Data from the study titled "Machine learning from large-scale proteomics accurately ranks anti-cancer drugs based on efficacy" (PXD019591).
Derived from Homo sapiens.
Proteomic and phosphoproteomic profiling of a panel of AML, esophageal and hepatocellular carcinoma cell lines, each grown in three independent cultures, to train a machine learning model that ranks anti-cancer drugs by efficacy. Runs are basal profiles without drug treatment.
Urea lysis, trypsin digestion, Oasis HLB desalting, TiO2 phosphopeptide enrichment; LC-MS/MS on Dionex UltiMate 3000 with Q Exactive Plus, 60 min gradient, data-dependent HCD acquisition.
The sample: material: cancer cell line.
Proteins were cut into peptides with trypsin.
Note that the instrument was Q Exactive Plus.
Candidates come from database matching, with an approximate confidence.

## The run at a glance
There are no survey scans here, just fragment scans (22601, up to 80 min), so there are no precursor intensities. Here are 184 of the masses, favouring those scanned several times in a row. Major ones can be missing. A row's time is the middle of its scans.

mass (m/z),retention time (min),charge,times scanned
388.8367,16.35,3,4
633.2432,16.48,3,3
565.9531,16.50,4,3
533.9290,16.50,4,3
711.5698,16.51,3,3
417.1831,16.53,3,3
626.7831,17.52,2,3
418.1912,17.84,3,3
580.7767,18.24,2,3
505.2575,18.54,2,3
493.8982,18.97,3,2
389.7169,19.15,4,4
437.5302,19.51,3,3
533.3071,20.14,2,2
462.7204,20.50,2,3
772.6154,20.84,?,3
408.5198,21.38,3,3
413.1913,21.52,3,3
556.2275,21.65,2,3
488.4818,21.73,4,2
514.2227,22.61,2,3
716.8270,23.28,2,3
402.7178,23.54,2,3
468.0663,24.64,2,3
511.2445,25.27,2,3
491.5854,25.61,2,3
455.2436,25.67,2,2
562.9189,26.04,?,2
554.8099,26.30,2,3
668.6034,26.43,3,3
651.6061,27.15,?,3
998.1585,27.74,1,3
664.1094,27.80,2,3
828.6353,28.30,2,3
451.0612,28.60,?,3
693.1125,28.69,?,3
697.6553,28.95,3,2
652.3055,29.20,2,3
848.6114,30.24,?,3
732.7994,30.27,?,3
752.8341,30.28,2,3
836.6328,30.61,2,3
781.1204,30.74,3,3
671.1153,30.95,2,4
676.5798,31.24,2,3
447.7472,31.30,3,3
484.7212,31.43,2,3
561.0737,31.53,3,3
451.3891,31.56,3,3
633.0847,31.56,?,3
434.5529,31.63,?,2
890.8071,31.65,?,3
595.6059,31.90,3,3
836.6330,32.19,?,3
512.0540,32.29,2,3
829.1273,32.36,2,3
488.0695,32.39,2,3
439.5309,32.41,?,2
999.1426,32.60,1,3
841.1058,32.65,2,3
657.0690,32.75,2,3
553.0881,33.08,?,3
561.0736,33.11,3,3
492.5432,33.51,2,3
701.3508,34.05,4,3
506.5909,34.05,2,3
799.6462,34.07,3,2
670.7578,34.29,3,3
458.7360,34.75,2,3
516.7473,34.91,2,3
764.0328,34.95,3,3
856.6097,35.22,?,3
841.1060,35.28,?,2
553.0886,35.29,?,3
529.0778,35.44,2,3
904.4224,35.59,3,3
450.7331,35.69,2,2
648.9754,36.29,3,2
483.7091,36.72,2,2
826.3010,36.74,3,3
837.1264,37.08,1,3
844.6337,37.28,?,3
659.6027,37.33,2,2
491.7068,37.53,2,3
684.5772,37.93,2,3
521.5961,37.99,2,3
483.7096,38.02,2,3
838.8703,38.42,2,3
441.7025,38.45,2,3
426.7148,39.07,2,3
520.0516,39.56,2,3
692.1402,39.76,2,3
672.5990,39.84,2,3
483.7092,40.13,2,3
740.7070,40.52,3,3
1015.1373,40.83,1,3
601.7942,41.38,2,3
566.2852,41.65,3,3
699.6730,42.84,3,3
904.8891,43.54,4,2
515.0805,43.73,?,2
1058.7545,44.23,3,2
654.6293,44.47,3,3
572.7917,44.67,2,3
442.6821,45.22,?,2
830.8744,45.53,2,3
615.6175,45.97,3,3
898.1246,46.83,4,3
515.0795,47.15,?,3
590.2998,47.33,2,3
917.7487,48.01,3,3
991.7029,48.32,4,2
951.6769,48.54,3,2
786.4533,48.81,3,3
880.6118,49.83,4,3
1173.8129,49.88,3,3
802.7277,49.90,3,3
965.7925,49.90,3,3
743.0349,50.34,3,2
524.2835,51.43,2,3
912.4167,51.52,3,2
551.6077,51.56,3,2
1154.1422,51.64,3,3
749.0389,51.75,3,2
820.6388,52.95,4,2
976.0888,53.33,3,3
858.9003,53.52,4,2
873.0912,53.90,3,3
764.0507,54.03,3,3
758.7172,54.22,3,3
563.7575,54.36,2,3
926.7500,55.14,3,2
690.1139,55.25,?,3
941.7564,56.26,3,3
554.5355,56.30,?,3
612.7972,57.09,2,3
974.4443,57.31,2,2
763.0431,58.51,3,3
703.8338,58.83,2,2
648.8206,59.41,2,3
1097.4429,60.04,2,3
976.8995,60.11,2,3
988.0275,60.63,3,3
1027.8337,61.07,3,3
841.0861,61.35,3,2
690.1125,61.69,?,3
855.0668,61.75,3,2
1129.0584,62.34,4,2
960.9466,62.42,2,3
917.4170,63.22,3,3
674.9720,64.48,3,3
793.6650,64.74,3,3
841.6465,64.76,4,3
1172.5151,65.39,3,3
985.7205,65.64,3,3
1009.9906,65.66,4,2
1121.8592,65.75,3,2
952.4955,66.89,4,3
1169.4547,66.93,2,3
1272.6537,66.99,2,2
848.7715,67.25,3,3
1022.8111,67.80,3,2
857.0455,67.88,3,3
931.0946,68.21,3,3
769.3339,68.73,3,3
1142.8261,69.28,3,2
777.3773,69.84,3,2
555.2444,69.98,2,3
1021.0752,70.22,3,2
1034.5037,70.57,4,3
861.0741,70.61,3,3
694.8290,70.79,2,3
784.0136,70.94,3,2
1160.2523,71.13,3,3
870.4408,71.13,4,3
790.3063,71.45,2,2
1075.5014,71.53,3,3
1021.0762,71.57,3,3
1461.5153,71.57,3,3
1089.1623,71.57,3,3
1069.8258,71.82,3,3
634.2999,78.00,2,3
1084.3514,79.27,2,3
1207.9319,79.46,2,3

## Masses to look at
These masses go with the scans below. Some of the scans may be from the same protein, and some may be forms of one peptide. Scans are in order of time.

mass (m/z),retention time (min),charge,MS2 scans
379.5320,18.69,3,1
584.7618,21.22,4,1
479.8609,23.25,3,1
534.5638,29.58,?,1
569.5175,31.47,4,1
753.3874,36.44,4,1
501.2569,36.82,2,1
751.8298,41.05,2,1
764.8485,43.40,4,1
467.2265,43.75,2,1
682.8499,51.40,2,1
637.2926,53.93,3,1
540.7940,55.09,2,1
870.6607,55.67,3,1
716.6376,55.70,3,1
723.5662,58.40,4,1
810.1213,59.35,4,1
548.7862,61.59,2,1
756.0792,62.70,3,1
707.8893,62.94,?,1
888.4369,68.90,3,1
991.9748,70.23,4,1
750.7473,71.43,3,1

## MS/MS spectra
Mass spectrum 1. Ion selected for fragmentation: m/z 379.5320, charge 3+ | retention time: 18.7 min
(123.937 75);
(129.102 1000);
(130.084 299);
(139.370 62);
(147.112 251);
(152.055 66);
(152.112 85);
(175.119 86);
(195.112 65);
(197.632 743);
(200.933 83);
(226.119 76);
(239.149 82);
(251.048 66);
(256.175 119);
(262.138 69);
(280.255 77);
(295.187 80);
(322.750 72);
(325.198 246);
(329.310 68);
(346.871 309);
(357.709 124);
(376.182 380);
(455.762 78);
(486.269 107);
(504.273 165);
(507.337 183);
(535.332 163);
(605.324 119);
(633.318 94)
Fragment ions: y1 +K 147.112, y2 +D 262.138, y3 +N 376.182, y4 +K 504.273, y6++ +PL 357.709, b2 +VR 256.175, b5 +S(ph)PL 633.318, y1-H2O 129.102, y1-NH3 130.084, y4-H2O 486.269, b2-NH3 239.149, b3-H3PO4 325.198, b5-H3PO4 535.332, precursor-H3PO4+++ 346.871
Ranked matches:
1. VRS(ph)PLKNDK - 0.99

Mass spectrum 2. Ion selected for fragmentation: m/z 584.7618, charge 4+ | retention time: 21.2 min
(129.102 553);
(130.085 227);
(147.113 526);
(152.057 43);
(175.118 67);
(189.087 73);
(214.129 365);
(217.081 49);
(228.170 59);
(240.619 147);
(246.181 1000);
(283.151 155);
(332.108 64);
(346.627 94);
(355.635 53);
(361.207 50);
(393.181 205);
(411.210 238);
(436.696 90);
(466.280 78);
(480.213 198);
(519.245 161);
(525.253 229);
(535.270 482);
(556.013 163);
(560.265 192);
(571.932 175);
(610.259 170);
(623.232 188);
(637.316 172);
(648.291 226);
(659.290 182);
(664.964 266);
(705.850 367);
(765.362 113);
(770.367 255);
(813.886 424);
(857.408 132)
Fragment ions: y1 +K 147.113, y2 +V 246.181, y3 +D 361.207, y7 765.362, y12++ 637.316, y13++ +H 705.850, y14++ +E 770.367, y15++ +S 813.886, y16++ +S 857.408, y16+++ 571.932, b2 +RG 214.129, b5 +S(ph)QN 623.232, b6++ +S 355.635, b10++ 610.259, b18+++ 659.290, y1-H2O 129.102, y1-NH3 130.085, y2-H2O 228.170, b3-H3PO4 283.151, b4-H3PO4 411.210, b5-H3PO4 525.253, b6-H2O++ 346.627, precursor-H3PO4++++ 560.265, internal ST 189.087, internal SE 217.081, internal SED 332.108
Ranked matches:
1. RGS(ph)QNSSEHRPPASSTSEDVK - 0.99

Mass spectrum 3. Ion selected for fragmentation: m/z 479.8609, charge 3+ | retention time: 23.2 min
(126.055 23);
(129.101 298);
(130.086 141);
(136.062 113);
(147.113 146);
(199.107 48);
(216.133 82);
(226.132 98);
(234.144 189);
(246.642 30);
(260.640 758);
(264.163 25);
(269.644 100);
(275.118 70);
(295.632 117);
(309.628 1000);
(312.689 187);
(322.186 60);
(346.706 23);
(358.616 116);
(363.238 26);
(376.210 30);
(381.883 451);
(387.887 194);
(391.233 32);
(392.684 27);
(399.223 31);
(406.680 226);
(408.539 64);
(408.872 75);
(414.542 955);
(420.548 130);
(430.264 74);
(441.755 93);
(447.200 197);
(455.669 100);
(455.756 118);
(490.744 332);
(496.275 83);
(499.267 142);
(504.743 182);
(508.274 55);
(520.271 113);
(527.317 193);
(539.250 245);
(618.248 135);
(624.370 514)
Fragment ions: y1 +K 147.113, y2 +S 234.144, y4 +PV 430.264, y5 +P 527.317, y5++ 264.163, y6 +P 624.370, y6++ 312.689, y1-H2O 129.101, y1-NH3 130.086, y2-H2O 216.133, b2-H3PO4 226.132, b4-H3PO4++ 275.118, b5-H3PO4++ 358.616, b7-H3PO4++ 455.669, precursor-H3PO4+++ 447.200, internal PPPV 391.233
Ranked matches:
1. S(ph)RS(ph)RS(ph)PPPVSK - 0.95

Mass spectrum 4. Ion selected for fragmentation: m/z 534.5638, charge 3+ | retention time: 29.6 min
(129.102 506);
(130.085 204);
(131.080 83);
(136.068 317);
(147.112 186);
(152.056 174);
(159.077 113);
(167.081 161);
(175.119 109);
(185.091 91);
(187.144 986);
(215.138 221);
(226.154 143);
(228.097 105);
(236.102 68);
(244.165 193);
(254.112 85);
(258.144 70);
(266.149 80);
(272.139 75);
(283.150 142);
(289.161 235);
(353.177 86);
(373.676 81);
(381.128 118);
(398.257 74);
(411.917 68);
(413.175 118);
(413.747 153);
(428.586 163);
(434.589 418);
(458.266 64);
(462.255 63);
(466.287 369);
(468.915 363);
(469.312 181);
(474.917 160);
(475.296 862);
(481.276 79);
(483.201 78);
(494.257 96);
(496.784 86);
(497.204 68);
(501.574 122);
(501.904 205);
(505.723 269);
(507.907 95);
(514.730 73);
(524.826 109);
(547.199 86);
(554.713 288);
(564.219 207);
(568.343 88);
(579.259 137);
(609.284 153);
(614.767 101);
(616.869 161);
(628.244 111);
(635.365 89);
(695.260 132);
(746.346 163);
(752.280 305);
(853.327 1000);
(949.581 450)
Fragment ions: y1 +K 147.112, y4 +FAE 494.257, y5 +D 609.284, y6 +H 746.346, y6++ 373.676, b3 +GRS(ph) 381.128, b8++ 497.204, b9++ +D 554.713, b10++ +F 628.244, y1-H2O 129.102, y1-NH3 130.085, y2-H2O 258.144, b3-H3PO4 283.150, b5-H2O 547.199, b9-H3PO4++ 505.723, b10-H3PO4++ 579.259, precursor-H3PO4+++ 501.904
Ranked matches:
1. GRS(ph)PSQYHDFAEK - 0.98

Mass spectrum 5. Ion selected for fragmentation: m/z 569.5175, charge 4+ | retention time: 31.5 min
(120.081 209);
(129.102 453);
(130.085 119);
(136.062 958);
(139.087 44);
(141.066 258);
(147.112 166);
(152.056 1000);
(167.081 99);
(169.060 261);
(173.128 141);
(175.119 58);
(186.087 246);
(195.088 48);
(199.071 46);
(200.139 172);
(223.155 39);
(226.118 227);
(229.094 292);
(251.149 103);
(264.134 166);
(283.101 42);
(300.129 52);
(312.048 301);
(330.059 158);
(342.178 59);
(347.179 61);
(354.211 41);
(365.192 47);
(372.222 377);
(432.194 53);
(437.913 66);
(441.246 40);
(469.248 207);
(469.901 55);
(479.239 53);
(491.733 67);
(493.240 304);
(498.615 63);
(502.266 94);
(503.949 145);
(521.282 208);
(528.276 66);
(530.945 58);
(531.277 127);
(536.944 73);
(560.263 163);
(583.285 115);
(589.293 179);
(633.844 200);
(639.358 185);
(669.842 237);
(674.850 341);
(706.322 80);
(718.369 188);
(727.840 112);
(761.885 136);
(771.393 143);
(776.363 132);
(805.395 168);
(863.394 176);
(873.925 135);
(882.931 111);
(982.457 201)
Fragment ions: y1 +K 147.112, y3 +PQ 372.222, y8 982.457, y8++ 491.733, y9++ +H 560.263, y12++ +SFT 727.840, y13++ +P 776.363, y15++ +SS 863.394, b2 +AN 186.087, b3 +N 300.129, y1-H2O 129.102, y1-NH3 130.085, y3-H2O 354.211, y4-H3PO4 441.246, y5-H3PO4 528.276, y7-H3PO4 771.393, y16-H3PO4++ 882.931, b2-NH3 169.060, b3-NH3 283.101, b7-H2O 706.322, internal NNI 342.178, internal NIH 365.192, imm(F) 120.081
Ranked matches:
1. ANNIHSSPSFTHLDKSS(ph)PQK - 0.80
2. ANNIHSSPSFTHLDKS(ph)SPQK - 0.20
Localization is not certain.

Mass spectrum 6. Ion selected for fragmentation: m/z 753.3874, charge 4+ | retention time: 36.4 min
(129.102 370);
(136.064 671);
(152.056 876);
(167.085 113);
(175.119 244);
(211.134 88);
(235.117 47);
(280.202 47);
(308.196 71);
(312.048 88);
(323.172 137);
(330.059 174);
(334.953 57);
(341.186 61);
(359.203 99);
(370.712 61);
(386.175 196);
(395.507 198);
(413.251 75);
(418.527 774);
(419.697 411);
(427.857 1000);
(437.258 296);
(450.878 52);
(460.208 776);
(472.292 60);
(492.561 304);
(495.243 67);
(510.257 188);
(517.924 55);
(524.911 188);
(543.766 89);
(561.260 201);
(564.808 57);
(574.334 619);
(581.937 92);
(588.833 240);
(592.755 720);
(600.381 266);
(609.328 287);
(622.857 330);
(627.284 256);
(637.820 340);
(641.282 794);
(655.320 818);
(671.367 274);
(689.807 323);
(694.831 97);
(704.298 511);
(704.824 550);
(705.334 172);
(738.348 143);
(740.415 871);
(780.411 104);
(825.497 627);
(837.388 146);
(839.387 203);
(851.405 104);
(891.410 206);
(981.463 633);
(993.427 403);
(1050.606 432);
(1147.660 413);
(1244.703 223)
Fragment ions: y1 +R 175.119, y5 600.381, y7 +PQ 825.497, y7++ 413.251, y9 +PQ 1050.606, y10 +P 1147.660, y10++ 574.334, y11 +P 1244.703, y11++ 622.857, b4 437.258, b10++ 592.755, b10+++ 395.507, b11++ +P 641.282, b11+++ 427.857, b12++ +P 689.807, b12+++ 460.208, b13++ +P 738.348, b13+++ 492.561, b14+++ +P 524.911, b9-H3PO4++ 495.243, b10-H3PO4++ 543.766, internal PPQ 323.172
Ranked matches:
1. VISHDRDS(ph)PPPPPPPPPPPQPQPSLKR - 0.85
2. VIS(ph)HDRDSPPPPPPPPPPPQPQPSLKR - 0.10
Localization is not certain.

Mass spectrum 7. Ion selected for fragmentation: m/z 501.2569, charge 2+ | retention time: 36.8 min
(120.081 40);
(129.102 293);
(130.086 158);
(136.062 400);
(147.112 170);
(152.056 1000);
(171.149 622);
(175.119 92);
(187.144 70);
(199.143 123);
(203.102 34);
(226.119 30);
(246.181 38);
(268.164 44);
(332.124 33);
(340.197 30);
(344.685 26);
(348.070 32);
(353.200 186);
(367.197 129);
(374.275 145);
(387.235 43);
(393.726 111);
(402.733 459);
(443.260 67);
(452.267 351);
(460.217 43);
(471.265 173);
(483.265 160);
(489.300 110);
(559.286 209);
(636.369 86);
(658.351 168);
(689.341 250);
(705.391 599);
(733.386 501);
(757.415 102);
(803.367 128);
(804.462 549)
Fragment ions: y1 +K 147.112, y2 +V 246.181, y3 +K 374.275, y4 +D 489.300, y5 +F 636.369, y6 +S(ph) 803.367, b2 +VV 199.143, y1-H2O 129.102, y1-NH3 130.086, y6-H3PO4 705.391, y6-H3PO4++ 353.200, y7-H3PO4 804.462, y7-H3PO4++ 402.733, b3-H3PO4 268.164, b6-H3PO4 658.351, b7-H3PO4 757.415, a2 171.149, precursor-H3PO4++ 452.267, imm(F) 120.081
Ranked matches:
1. VVS(ph)FDKVK - 0.99

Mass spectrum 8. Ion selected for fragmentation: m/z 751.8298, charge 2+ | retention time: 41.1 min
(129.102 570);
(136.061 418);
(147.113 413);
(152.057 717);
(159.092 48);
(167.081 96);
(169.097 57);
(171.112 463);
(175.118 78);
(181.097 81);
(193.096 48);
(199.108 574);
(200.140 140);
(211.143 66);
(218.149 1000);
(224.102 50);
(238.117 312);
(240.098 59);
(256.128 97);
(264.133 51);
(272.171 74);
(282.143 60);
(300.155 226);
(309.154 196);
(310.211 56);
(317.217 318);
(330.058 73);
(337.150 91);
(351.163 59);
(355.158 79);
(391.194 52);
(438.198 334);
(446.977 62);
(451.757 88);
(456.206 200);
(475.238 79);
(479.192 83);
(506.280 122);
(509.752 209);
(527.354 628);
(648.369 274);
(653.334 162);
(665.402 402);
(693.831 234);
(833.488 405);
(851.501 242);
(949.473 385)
Fragment ions: y1 +K 147.113, y2 +A 218.149, y3 +V 317.217, y5 +PL 527.354, y7++ +SS(ph) 391.194, y9 +PA 949.473, y9++ 475.238, b2 +TP 199.108, b3 +T 300.155, y1-H2O 129.102, y2-H2O 200.140, y9-H3PO4 851.501, y10-H3PO4++ 509.752, b2-H2O 181.097, b3-H2O 282.143, b5-H3PO4 456.206, a2 171.112, internal PA 169.097, internal PL 211.143, internal PAS-H2O 238.117, internal PAS 256.128, internal PLV 310.211
Ranked matches:
1. TPTSS(ph)PASS(ph)PLVAK - 0.70
2. TPTSS(ph)PAS(ph)SPLVAK - 0.20
Localization is not certain.

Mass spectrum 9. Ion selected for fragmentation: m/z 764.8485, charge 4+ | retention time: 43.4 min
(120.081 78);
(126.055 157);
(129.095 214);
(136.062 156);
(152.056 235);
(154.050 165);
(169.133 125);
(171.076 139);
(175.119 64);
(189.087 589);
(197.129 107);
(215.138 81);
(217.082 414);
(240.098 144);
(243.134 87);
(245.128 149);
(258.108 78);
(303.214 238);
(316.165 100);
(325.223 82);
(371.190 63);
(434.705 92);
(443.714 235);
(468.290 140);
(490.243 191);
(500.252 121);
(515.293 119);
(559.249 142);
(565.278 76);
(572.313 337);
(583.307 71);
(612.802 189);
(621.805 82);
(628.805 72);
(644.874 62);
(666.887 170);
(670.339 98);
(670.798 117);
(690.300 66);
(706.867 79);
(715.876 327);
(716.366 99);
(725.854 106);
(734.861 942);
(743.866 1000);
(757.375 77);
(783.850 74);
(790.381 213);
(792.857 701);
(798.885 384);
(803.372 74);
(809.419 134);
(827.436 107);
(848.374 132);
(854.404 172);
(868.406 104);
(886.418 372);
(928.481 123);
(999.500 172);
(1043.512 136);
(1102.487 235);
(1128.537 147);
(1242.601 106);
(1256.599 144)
Fragment ions: y2 +RK 303.214, y4 +PD 515.293, y5 +G 572.313, y12++ 670.798, y14++ +PF 792.857, b2 +SE 217.082, b6 670.339, b8 +ES 886.418, b8++ 443.714, b10 +SE 1102.487, y8-H3PO4 827.436, y9-H3PO4 928.481, y10-H3PO4 1043.512, y12-H3PO4 1242.601, y12-H3PO4++ 621.805, y14-H3PO4++ 743.866, y14-H2O++ 783.850, y15-NH3++ 848.374, b8-H2O 868.406, b8-H2O++ 434.705, a2 189.087, internal PV-CO 169.133, internal PV 197.129, internal EL-CO 215.138, internal EQ-H2O 240.098, internal EL 243.134, internal PF 245.128, internal EQ 258.108, internal PFA 316.165, internal PVK 325.223, internal LEQ 371.190, internal PFAQD 559.249, internal PVKEE 583.307, imm(F) 120.081
Ranked matches:
1. SEPVKEESSELEQPFAQDTSS(ph)VGPDRK - 0.45
2. SEPVKEESSELEQPFAQDTS(ph)SVGPDRK - 0.40
Localization is not certain.

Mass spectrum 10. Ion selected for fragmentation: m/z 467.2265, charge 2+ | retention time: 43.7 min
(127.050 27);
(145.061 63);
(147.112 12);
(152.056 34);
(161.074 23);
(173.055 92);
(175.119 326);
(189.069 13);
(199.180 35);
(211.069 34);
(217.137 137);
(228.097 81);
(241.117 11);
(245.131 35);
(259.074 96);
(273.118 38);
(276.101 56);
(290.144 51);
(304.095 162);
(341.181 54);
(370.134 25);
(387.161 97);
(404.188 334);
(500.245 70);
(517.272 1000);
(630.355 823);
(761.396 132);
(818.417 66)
Fragment ions: y1 +R 175.119, y2 +D 290.144, y4 +QV 517.272, y5 +I 630.355, y6 +M 761.396, y7 +G 818.417, b2 +DG 173.055, b3 +M 304.095, y2-NH3 273.118, y4-NH3 500.245, a2 145.061, a3 276.101, internal GM-CO 161.074, internal GM 189.069, internal MI-CO 217.137, internal MI 245.131
Ranked matches:
1. DGMIQVDR - 0.70
2. DMGIQVDR - 0.05
Two adjacent residues could be the other way round.

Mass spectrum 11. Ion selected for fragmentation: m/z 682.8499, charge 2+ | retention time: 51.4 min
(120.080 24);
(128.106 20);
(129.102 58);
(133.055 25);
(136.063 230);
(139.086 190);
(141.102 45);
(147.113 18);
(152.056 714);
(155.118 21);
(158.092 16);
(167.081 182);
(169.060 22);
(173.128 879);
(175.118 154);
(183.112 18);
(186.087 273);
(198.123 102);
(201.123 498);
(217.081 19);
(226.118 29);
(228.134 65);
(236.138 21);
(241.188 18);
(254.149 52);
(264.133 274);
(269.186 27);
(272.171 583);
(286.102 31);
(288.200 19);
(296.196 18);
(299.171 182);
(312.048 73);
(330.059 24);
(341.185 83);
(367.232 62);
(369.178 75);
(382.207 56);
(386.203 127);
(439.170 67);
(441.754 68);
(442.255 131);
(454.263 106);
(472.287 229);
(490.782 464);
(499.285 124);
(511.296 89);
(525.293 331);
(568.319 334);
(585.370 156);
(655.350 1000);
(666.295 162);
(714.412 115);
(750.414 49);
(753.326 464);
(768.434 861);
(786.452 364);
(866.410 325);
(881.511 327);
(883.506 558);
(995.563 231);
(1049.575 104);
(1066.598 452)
Fragment ions: no assignments
Ranked matches: no reliable match

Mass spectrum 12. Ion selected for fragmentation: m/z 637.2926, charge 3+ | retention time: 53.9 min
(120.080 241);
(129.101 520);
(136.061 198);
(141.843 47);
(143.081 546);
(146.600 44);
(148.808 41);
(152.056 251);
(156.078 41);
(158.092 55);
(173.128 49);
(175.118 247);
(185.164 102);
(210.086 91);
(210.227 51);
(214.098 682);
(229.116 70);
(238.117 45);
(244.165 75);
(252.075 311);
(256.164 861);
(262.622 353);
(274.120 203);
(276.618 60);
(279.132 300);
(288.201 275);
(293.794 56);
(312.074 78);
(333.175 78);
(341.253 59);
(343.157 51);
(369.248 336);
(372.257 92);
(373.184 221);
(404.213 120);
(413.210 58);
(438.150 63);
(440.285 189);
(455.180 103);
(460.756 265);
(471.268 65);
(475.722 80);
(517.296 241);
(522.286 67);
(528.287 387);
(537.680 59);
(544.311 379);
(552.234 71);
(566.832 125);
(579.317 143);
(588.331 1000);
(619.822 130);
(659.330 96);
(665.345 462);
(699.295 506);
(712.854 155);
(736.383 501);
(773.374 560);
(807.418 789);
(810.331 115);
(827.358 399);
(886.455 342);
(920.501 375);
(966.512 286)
Fragment ions: no assignments
Ranked matches: no reliable match

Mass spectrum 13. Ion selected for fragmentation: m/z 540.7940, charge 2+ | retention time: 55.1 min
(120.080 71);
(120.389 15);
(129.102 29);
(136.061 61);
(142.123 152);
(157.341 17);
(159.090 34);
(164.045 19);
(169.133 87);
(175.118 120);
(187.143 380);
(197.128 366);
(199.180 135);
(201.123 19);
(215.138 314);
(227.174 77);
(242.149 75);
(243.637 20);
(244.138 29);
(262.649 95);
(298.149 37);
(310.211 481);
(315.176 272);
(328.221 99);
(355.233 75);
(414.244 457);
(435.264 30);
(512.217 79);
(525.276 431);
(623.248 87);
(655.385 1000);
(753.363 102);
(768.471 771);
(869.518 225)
Fragment ions: y1 +R 175.118, y4 +VAS(ph) 512.217, y6 +LQ 753.363, b2 +LT 215.138, b3 +L 328.221, y2-H3PO4 244.138, y3-H3PO4 315.176, y4-H3PO4 414.244, y5-NH3 623.248, y6-H3PO4 655.385, y7-H3PO4 768.471, y8-H3PO4 869.518, y8-H3PO4++ 435.264, b2-H2O 197.128, b3-H2O 310.211, a2 187.143, internal LL-CO 199.180, internal LL 227.174, internal LQ 242.149, internal LLQ 355.233
Ranked matches:
1. LTLLQVAS(ph)R - 0.99

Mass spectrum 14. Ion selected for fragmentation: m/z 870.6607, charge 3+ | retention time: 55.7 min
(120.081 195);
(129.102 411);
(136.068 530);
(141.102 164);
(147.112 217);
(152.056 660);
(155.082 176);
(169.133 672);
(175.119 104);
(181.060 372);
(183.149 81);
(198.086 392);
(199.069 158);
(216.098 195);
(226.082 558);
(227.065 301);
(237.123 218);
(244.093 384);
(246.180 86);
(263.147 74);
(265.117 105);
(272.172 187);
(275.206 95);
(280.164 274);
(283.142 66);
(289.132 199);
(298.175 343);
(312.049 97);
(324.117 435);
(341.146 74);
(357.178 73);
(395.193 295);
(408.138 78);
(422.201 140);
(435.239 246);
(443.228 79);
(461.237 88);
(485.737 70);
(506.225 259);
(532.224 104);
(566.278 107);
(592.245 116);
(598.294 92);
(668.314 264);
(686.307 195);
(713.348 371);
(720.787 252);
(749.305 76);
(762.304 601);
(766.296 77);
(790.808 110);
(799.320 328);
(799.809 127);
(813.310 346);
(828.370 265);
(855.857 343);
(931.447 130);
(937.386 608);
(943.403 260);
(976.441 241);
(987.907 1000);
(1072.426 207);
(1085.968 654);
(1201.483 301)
Fragment ions: y1 +K 147.112, y2 +K 275.206, y3 +C(cam) 435.239, y4 +M 566.278, y5 +F 713.348, y5++ 357.178, y6 +D 828.370, y7 +D 943.403, y8 +E 1072.426, y9 +E 1201.483, b2 +QD 244.093, b3 +P 341.146, y1-H2O 129.102, y9-H2O++ 592.245, b2-H2O 226.082, b2-NH3 227.065, b3-NH3 324.117, b4-H2O 422.201, b6-H3PO4 686.307, a2 216.098, imm(F) 120.081
Ranked matches:
1. QDPVT(ph)YIS(ph)ETDEEDDFMC(cam)KK - 0.40
2. QDPVTYIS(ph)ET(ph)DEEDDFMC(cam)KK - 0.20
3. QDPVTY(ph)IS(ph)ETDEEDDFMC(cam)KK - 0.10
4. QDPVT(ph)Y(ph)ISETDEEDDFMC(cam)KK - 0.10
Localization is not certain.

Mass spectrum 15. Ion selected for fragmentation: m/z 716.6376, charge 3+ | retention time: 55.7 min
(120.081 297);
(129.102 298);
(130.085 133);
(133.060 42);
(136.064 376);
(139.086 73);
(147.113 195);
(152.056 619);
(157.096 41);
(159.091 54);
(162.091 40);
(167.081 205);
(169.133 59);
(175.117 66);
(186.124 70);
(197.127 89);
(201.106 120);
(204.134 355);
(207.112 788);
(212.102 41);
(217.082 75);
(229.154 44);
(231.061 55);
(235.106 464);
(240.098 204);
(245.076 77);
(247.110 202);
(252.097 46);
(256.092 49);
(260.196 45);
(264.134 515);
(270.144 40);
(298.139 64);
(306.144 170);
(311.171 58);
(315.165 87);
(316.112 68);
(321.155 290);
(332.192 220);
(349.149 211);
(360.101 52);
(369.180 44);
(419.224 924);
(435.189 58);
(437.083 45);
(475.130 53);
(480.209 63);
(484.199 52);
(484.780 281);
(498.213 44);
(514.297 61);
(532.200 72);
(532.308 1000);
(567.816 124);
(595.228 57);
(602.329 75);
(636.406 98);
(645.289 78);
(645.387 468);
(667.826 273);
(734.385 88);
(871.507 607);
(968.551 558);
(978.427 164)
Fragment ions: y1 +K 147.113, y2 +G 204.134, y3 +Q 332.192, y4 +S 419.224, y5 +L 532.308, y6 +I 645.387, b2 +SF 235.106, b3 +A 306.144, b4 +E 435.189, y1-H2O 129.102, y1-NH3 130.085, y2-H2O 186.124, y3-NH3 315.165, y5-H2O 514.297, b5-H2O 532.200, b6-H2O 645.289, a2 207.112, internal ED-CO 217.082, internal DD 231.061, internal ED 245.076, internal AED 316.112, internal DED 360.101, internal DEDD 475.130, imm(F) 120.081
Ranked matches:
1. SFAEDIS(ph)ADEDDQILSQGK - 0.99

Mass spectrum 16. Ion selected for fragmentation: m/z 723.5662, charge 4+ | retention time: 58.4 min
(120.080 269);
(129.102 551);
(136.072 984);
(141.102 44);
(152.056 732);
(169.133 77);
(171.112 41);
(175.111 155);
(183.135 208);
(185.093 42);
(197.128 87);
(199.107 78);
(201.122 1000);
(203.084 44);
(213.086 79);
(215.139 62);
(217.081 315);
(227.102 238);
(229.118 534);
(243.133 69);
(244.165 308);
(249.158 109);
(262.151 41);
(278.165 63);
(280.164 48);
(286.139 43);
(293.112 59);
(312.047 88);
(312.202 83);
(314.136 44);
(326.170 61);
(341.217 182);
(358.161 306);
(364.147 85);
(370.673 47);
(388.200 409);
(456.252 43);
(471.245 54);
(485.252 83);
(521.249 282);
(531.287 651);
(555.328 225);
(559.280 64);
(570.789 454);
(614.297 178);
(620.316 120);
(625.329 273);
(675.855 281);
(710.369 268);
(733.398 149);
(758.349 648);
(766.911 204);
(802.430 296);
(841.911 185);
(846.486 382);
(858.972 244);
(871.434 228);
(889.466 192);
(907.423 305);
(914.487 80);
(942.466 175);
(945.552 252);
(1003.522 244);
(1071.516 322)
Fragment ions: b4 388.200, b5 +P 485.252, b5++ 243.133, b6 +E 614.297, b8 +SG 758.349, b9 +L 871.434, b10 +A 942.466, b11 +E 1071.516, y2-H2O 217.081, b8-H2O++ 370.673, imm(F) 120.080
Ranked matches:
1. KMGAPESGLAEY(ph)LFDKHTLGDSDNES - 0.50
2. KMGAPESGLAEYLFDKHTLGDS(ph)DNES - 0.25
3. KMGAPESGLAEYLFDKHT(ph)LGDSDNES - 0.10
4. KMGAPESGLAEYLFDKHTLGDSDNES(ph) - 0.05
Localization is not certain.

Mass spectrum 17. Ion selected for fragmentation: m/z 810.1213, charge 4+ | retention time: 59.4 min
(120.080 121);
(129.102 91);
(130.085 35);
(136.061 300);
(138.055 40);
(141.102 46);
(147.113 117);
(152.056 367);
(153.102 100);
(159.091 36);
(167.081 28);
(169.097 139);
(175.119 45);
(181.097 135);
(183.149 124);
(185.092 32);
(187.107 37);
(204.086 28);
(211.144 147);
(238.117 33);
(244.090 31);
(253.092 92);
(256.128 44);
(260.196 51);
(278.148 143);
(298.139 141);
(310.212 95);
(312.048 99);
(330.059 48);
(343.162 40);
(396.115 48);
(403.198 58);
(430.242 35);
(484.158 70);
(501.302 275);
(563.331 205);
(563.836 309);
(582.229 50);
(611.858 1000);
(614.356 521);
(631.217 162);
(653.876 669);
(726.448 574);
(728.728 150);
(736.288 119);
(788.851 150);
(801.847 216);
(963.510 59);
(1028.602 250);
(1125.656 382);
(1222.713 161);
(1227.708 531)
Fragment ions: y1 +K 147.113, y2 +L 260.196, y5 +PGS 501.302, y7 +PK 726.448, y12 1227.708, y12++ 614.356, b2 +HD 253.092, b13++ 728.728, y1-H2O 129.102, y1-NH3 130.085, b12-H3PO4++ 631.217, b14-H3PO4++ 736.288, internal PAS-H2O 238.117, internal AN(deam)G 244.090, internal PAS 256.128, internal PLV 310.212, internal VAN(deam)G 343.162, internal PASF 403.198, imm(F) 120.080
Ranked matches:
1. HDS(ph)S(ph)GSGHSAFEPLVAN(deam)GVPASFVPKPGSLK - 0.85

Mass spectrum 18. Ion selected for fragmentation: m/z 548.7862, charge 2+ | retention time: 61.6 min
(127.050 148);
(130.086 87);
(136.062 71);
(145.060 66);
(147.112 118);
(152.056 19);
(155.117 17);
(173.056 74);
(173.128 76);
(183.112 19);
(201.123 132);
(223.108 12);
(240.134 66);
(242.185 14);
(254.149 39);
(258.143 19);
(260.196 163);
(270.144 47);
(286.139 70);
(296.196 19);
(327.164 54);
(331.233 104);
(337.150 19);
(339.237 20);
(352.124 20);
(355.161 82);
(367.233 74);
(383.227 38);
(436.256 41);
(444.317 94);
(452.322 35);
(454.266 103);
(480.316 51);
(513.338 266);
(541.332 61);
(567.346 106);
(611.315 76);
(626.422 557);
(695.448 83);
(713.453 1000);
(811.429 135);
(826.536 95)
Fragment ions: y1 +K 147.112, y2 +L 260.196, y3 +A 331.233, y4 +L 444.317, y5 +S(ph) 611.315, y7 +SL 811.429, b2 +GD 173.056, b3 +L 286.139, y1-NH3 130.086, y2-H2O 242.185, y5-H3PO4 513.338, y6-H3PO4 626.422, y7-H3PO4 713.453, y8-H3PO4 826.536, b4-H2O 355.161, a2 145.060, a3 258.143, internal LS-CO 173.128, internal LS-H2O 183.112, internal LS 201.123, internal S(ph)LA 352.124
Ranked matches:
1. GDLSLS(ph)LALK - 0.99

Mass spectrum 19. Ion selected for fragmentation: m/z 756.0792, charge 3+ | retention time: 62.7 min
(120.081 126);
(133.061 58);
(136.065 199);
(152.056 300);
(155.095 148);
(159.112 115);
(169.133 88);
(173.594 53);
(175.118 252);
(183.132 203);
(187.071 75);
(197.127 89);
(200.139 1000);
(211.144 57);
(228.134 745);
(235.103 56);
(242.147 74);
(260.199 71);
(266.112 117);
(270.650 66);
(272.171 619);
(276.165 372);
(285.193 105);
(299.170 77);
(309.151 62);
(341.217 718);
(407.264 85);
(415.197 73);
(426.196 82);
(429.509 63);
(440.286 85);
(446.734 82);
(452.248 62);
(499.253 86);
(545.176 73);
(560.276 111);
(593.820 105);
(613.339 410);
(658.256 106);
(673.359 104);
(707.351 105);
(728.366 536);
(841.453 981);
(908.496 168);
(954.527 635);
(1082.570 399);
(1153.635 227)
Fragment ions: y1 +R 175.118, y2 +P 272.171, y5 +NNL 613.339, y6 +D 728.366, y7 +L 841.453, y8 +L 954.527, y10 +AQ 1153.635, b2 +NI 228.134, b3 +L 341.217, b4 +V 440.286, a2 200.139, internal PI 211.144, internal QL 242.147, internal GPIM(ox) 415.197
Ranked matches:
1. NILVGTTGPIM(ox)AQLLDNNLPR - 0.99

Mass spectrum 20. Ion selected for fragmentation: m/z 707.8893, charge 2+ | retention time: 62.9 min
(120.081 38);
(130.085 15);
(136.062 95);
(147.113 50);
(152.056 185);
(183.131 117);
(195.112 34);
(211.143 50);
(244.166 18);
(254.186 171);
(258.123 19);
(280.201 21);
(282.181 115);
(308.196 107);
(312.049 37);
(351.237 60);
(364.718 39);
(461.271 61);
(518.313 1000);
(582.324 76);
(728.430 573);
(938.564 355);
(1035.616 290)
Fragment ions: y1 +K 147.113, y4 +SNI 461.271, y7 +PAV 728.430, y7++ 364.718, y9 +PI 938.564, y10 +P 1035.616, y10++ 518.313, y1-NH3 130.085, b3-H3PO4 282.181, internal PP 195.112, internal LP 211.143, internal LPP 308.196, internal PAVSNI 582.324
Ranked matches:
1. VS(ph)LPPIPAVSNIK - 0.90

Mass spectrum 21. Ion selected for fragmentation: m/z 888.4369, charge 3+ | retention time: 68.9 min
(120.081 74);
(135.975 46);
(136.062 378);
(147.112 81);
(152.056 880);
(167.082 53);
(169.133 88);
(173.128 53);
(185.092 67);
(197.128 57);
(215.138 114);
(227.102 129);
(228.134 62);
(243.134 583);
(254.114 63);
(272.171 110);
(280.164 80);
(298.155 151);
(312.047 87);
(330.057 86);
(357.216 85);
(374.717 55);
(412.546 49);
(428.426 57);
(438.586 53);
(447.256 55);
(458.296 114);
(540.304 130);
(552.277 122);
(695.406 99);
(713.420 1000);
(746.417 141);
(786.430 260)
Fragment ions: y1 +K 147.112, y4 +PTL 458.296, y7 +PGT 713.420, y7++ 357.216, b2 +IE 243.134, y7-H2O 695.406, y11-H3PO4++ 540.304, a2 215.138, internal PS-H2O 167.082, internal PV-CO 169.133, internal PS 185.092, internal PV 197.128
Ranked matches:
1. IEIPVTPTGQS(ph)VPSS(ph)PSIPGTPTLK - 0.15
2. IEIPVTPTGQSVPS(ph)S(ph)PSIPGTPTLK - 0.10
3. IEIPVT(ph)PTGQSVPSS(ph)PSIPGTPTLK - 0.10
4. IEIPVTPTGQSVPSS(ph)PS(ph)IPGTPTLK - 0.05
Localization is not certain.

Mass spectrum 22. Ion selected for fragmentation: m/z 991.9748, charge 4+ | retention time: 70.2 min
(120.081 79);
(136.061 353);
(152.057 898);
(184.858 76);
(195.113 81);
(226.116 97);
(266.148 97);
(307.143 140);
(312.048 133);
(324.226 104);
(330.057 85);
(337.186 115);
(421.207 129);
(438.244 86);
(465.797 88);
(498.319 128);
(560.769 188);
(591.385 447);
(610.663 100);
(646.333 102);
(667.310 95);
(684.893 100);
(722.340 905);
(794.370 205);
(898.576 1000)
Fragment ions: y2 +C(cam)K 307.143, y6 667.310, y10++ 560.769, y13++ +PPE 722.340, b6 591.385, b9 +PPL 898.576, internal PP 195.113, internal PLL 324.226, internal PPPE 421.207
Ranked matches:
1. APVPLLPPLPPPPPEPESSEDPTS(ph)PPEPQDLSSSVC(cam)K - 0.35
2. APVPLLPPLPPPPPEPES(ph)SEDPTSPPEPQDLSSSVC(cam)K - 0.10
3. APVPLLPPLPPPPPEPESS(ph)EDPTSPPEPQDLSSSVC(cam)K - 0.10
Localization is not certain.

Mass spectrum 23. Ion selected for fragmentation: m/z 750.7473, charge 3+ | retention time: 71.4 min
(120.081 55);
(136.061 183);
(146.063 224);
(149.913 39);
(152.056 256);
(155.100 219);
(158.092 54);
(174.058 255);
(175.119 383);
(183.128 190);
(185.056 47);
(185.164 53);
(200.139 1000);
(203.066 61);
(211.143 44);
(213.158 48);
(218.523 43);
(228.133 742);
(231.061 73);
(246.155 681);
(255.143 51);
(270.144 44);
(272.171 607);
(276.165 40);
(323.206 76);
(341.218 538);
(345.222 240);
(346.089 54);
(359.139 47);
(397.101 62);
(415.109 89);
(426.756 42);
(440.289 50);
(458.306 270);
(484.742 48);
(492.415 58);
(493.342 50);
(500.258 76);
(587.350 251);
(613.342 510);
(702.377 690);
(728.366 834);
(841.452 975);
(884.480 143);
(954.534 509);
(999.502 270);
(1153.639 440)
Compared with scan 19, the neutral mass is about 16.00 Da lighter. The peaks in common include scan 19's b4, y1, y2, y5, y6, y7, y8 and y10.
Fragment ions: y1 +R 175.119, y2 +P 272.171, y5 +NNL 613.342, y6 +D 728.366, y7 +L 841.452, y8 +L 954.534, y10 +AQ 1153.639, b2 +NI 228.133, b3 +L 341.218, b4 +V 440.289, y1-NH3 158.092, y2-NH3 255.143, b3-H2O 323.206, a2 200.139, internal LV-CO 185.164, internal PI 211.143, internal LV 213.158
Ranked matches:
1. NILVGTTGPIMAQLLDNNLPR - 0.99

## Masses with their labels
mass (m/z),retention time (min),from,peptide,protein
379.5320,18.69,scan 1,VRS(ph)PLKNDK,TCF20
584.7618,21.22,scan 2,RGS(ph)QNSSEHRPPASSTSEDVK,ZNF609
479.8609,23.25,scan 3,S(ph)RS(ph)RS(ph)PPPVSK,SRSF2
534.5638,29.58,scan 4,GRS(ph)PSQYHDFAEK,TCF20
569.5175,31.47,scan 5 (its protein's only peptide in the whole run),ANNIHSSPSFTHLDKSS(ph)PQK (site uncertain),MCPH1 (rests on one peptide)
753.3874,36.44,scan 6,VISHDRDS(ph)PPPPPPPPPPPQPQPSLKR (site uncertain),VIRMA
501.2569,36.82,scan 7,VVS(ph)FDKVK,SAFB
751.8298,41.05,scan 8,TPTSS(ph)PASS(ph)PLVAK (site uncertain),RRP1B
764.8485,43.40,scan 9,SEPVKEESSELEQPFAQDTSS(ph)VGPDRK (site uncertain),SAFB (or a close relative)
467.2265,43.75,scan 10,DGMIQVDR (uncertain),-
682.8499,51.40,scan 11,unlabelled,-
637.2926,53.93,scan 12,unlabelled,-
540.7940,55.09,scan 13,LTLLQVAS(ph)R,KIF4A
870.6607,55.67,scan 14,QDPVT(ph)YIS(ph)ETDEEDDFMC(cam)KK (site uncertain),RFC1
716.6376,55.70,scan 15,SFAEDIS(ph)ADEDDQILSQGK,RRP1B
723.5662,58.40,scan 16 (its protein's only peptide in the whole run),KMGAPESGLAEY(ph)LFDKHTLGDSDNES (site uncertain),FTH1 (rests on one peptide)
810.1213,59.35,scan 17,HDS(ph)S(ph)GSGHSAFEPLVAN(deam)GVPASFVPKPGSLK,POM121
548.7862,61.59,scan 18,GDLSLS(ph)LALK,LAT2
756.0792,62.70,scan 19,NILVGTTGPIM(ox)AQLLDNNLPR,UBAP1
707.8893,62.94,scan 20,VS(ph)LPPIPAVSNIK,UBAP1
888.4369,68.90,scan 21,IEIPVTPTGQS(ph)VPSS(ph)PSIPGTPTLK (only a guess),"PCIF1, if the peptide is right"
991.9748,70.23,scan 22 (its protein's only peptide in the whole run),APVPLLPPLPPPPPEPESSEDPTS(ph)PPEPQDLSSSVC(cam)K (only a guess),"MECP2, if the peptide is right (rests on one peptide)"
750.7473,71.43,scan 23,NILVGTTGPIMAQLLDNNLPR,UBAP1

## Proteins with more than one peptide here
- Scans 1 and 4: 2 peptides of Transcription factor 20 (TCF20, Q9UGU0). These scans cover residues 1003-1015 and 1132-1140 of its 1960 residues.
- Scans 7 and 9: 2 peptides of Scaffold attachment factor B1 (SAFB, Q15424). These scans cover residues 227-253 and 602-609 of its 915 residues. 1 of the peptides could also come from a close relative.
- Scans 8 and 15: 2 peptides of Ribosomal RNA processing protein 1 homolog B (RRP1B, Q14684). These scans cover residues 344-362 and 728-741 of its 758 residues.
- Scans 19, 20 and 23: 2 peptides of Ubiquitin-associated protein 1 (UBAP1, Q9NZ09). These scans cover residues 182-202 and 252-264 of its 502 residues.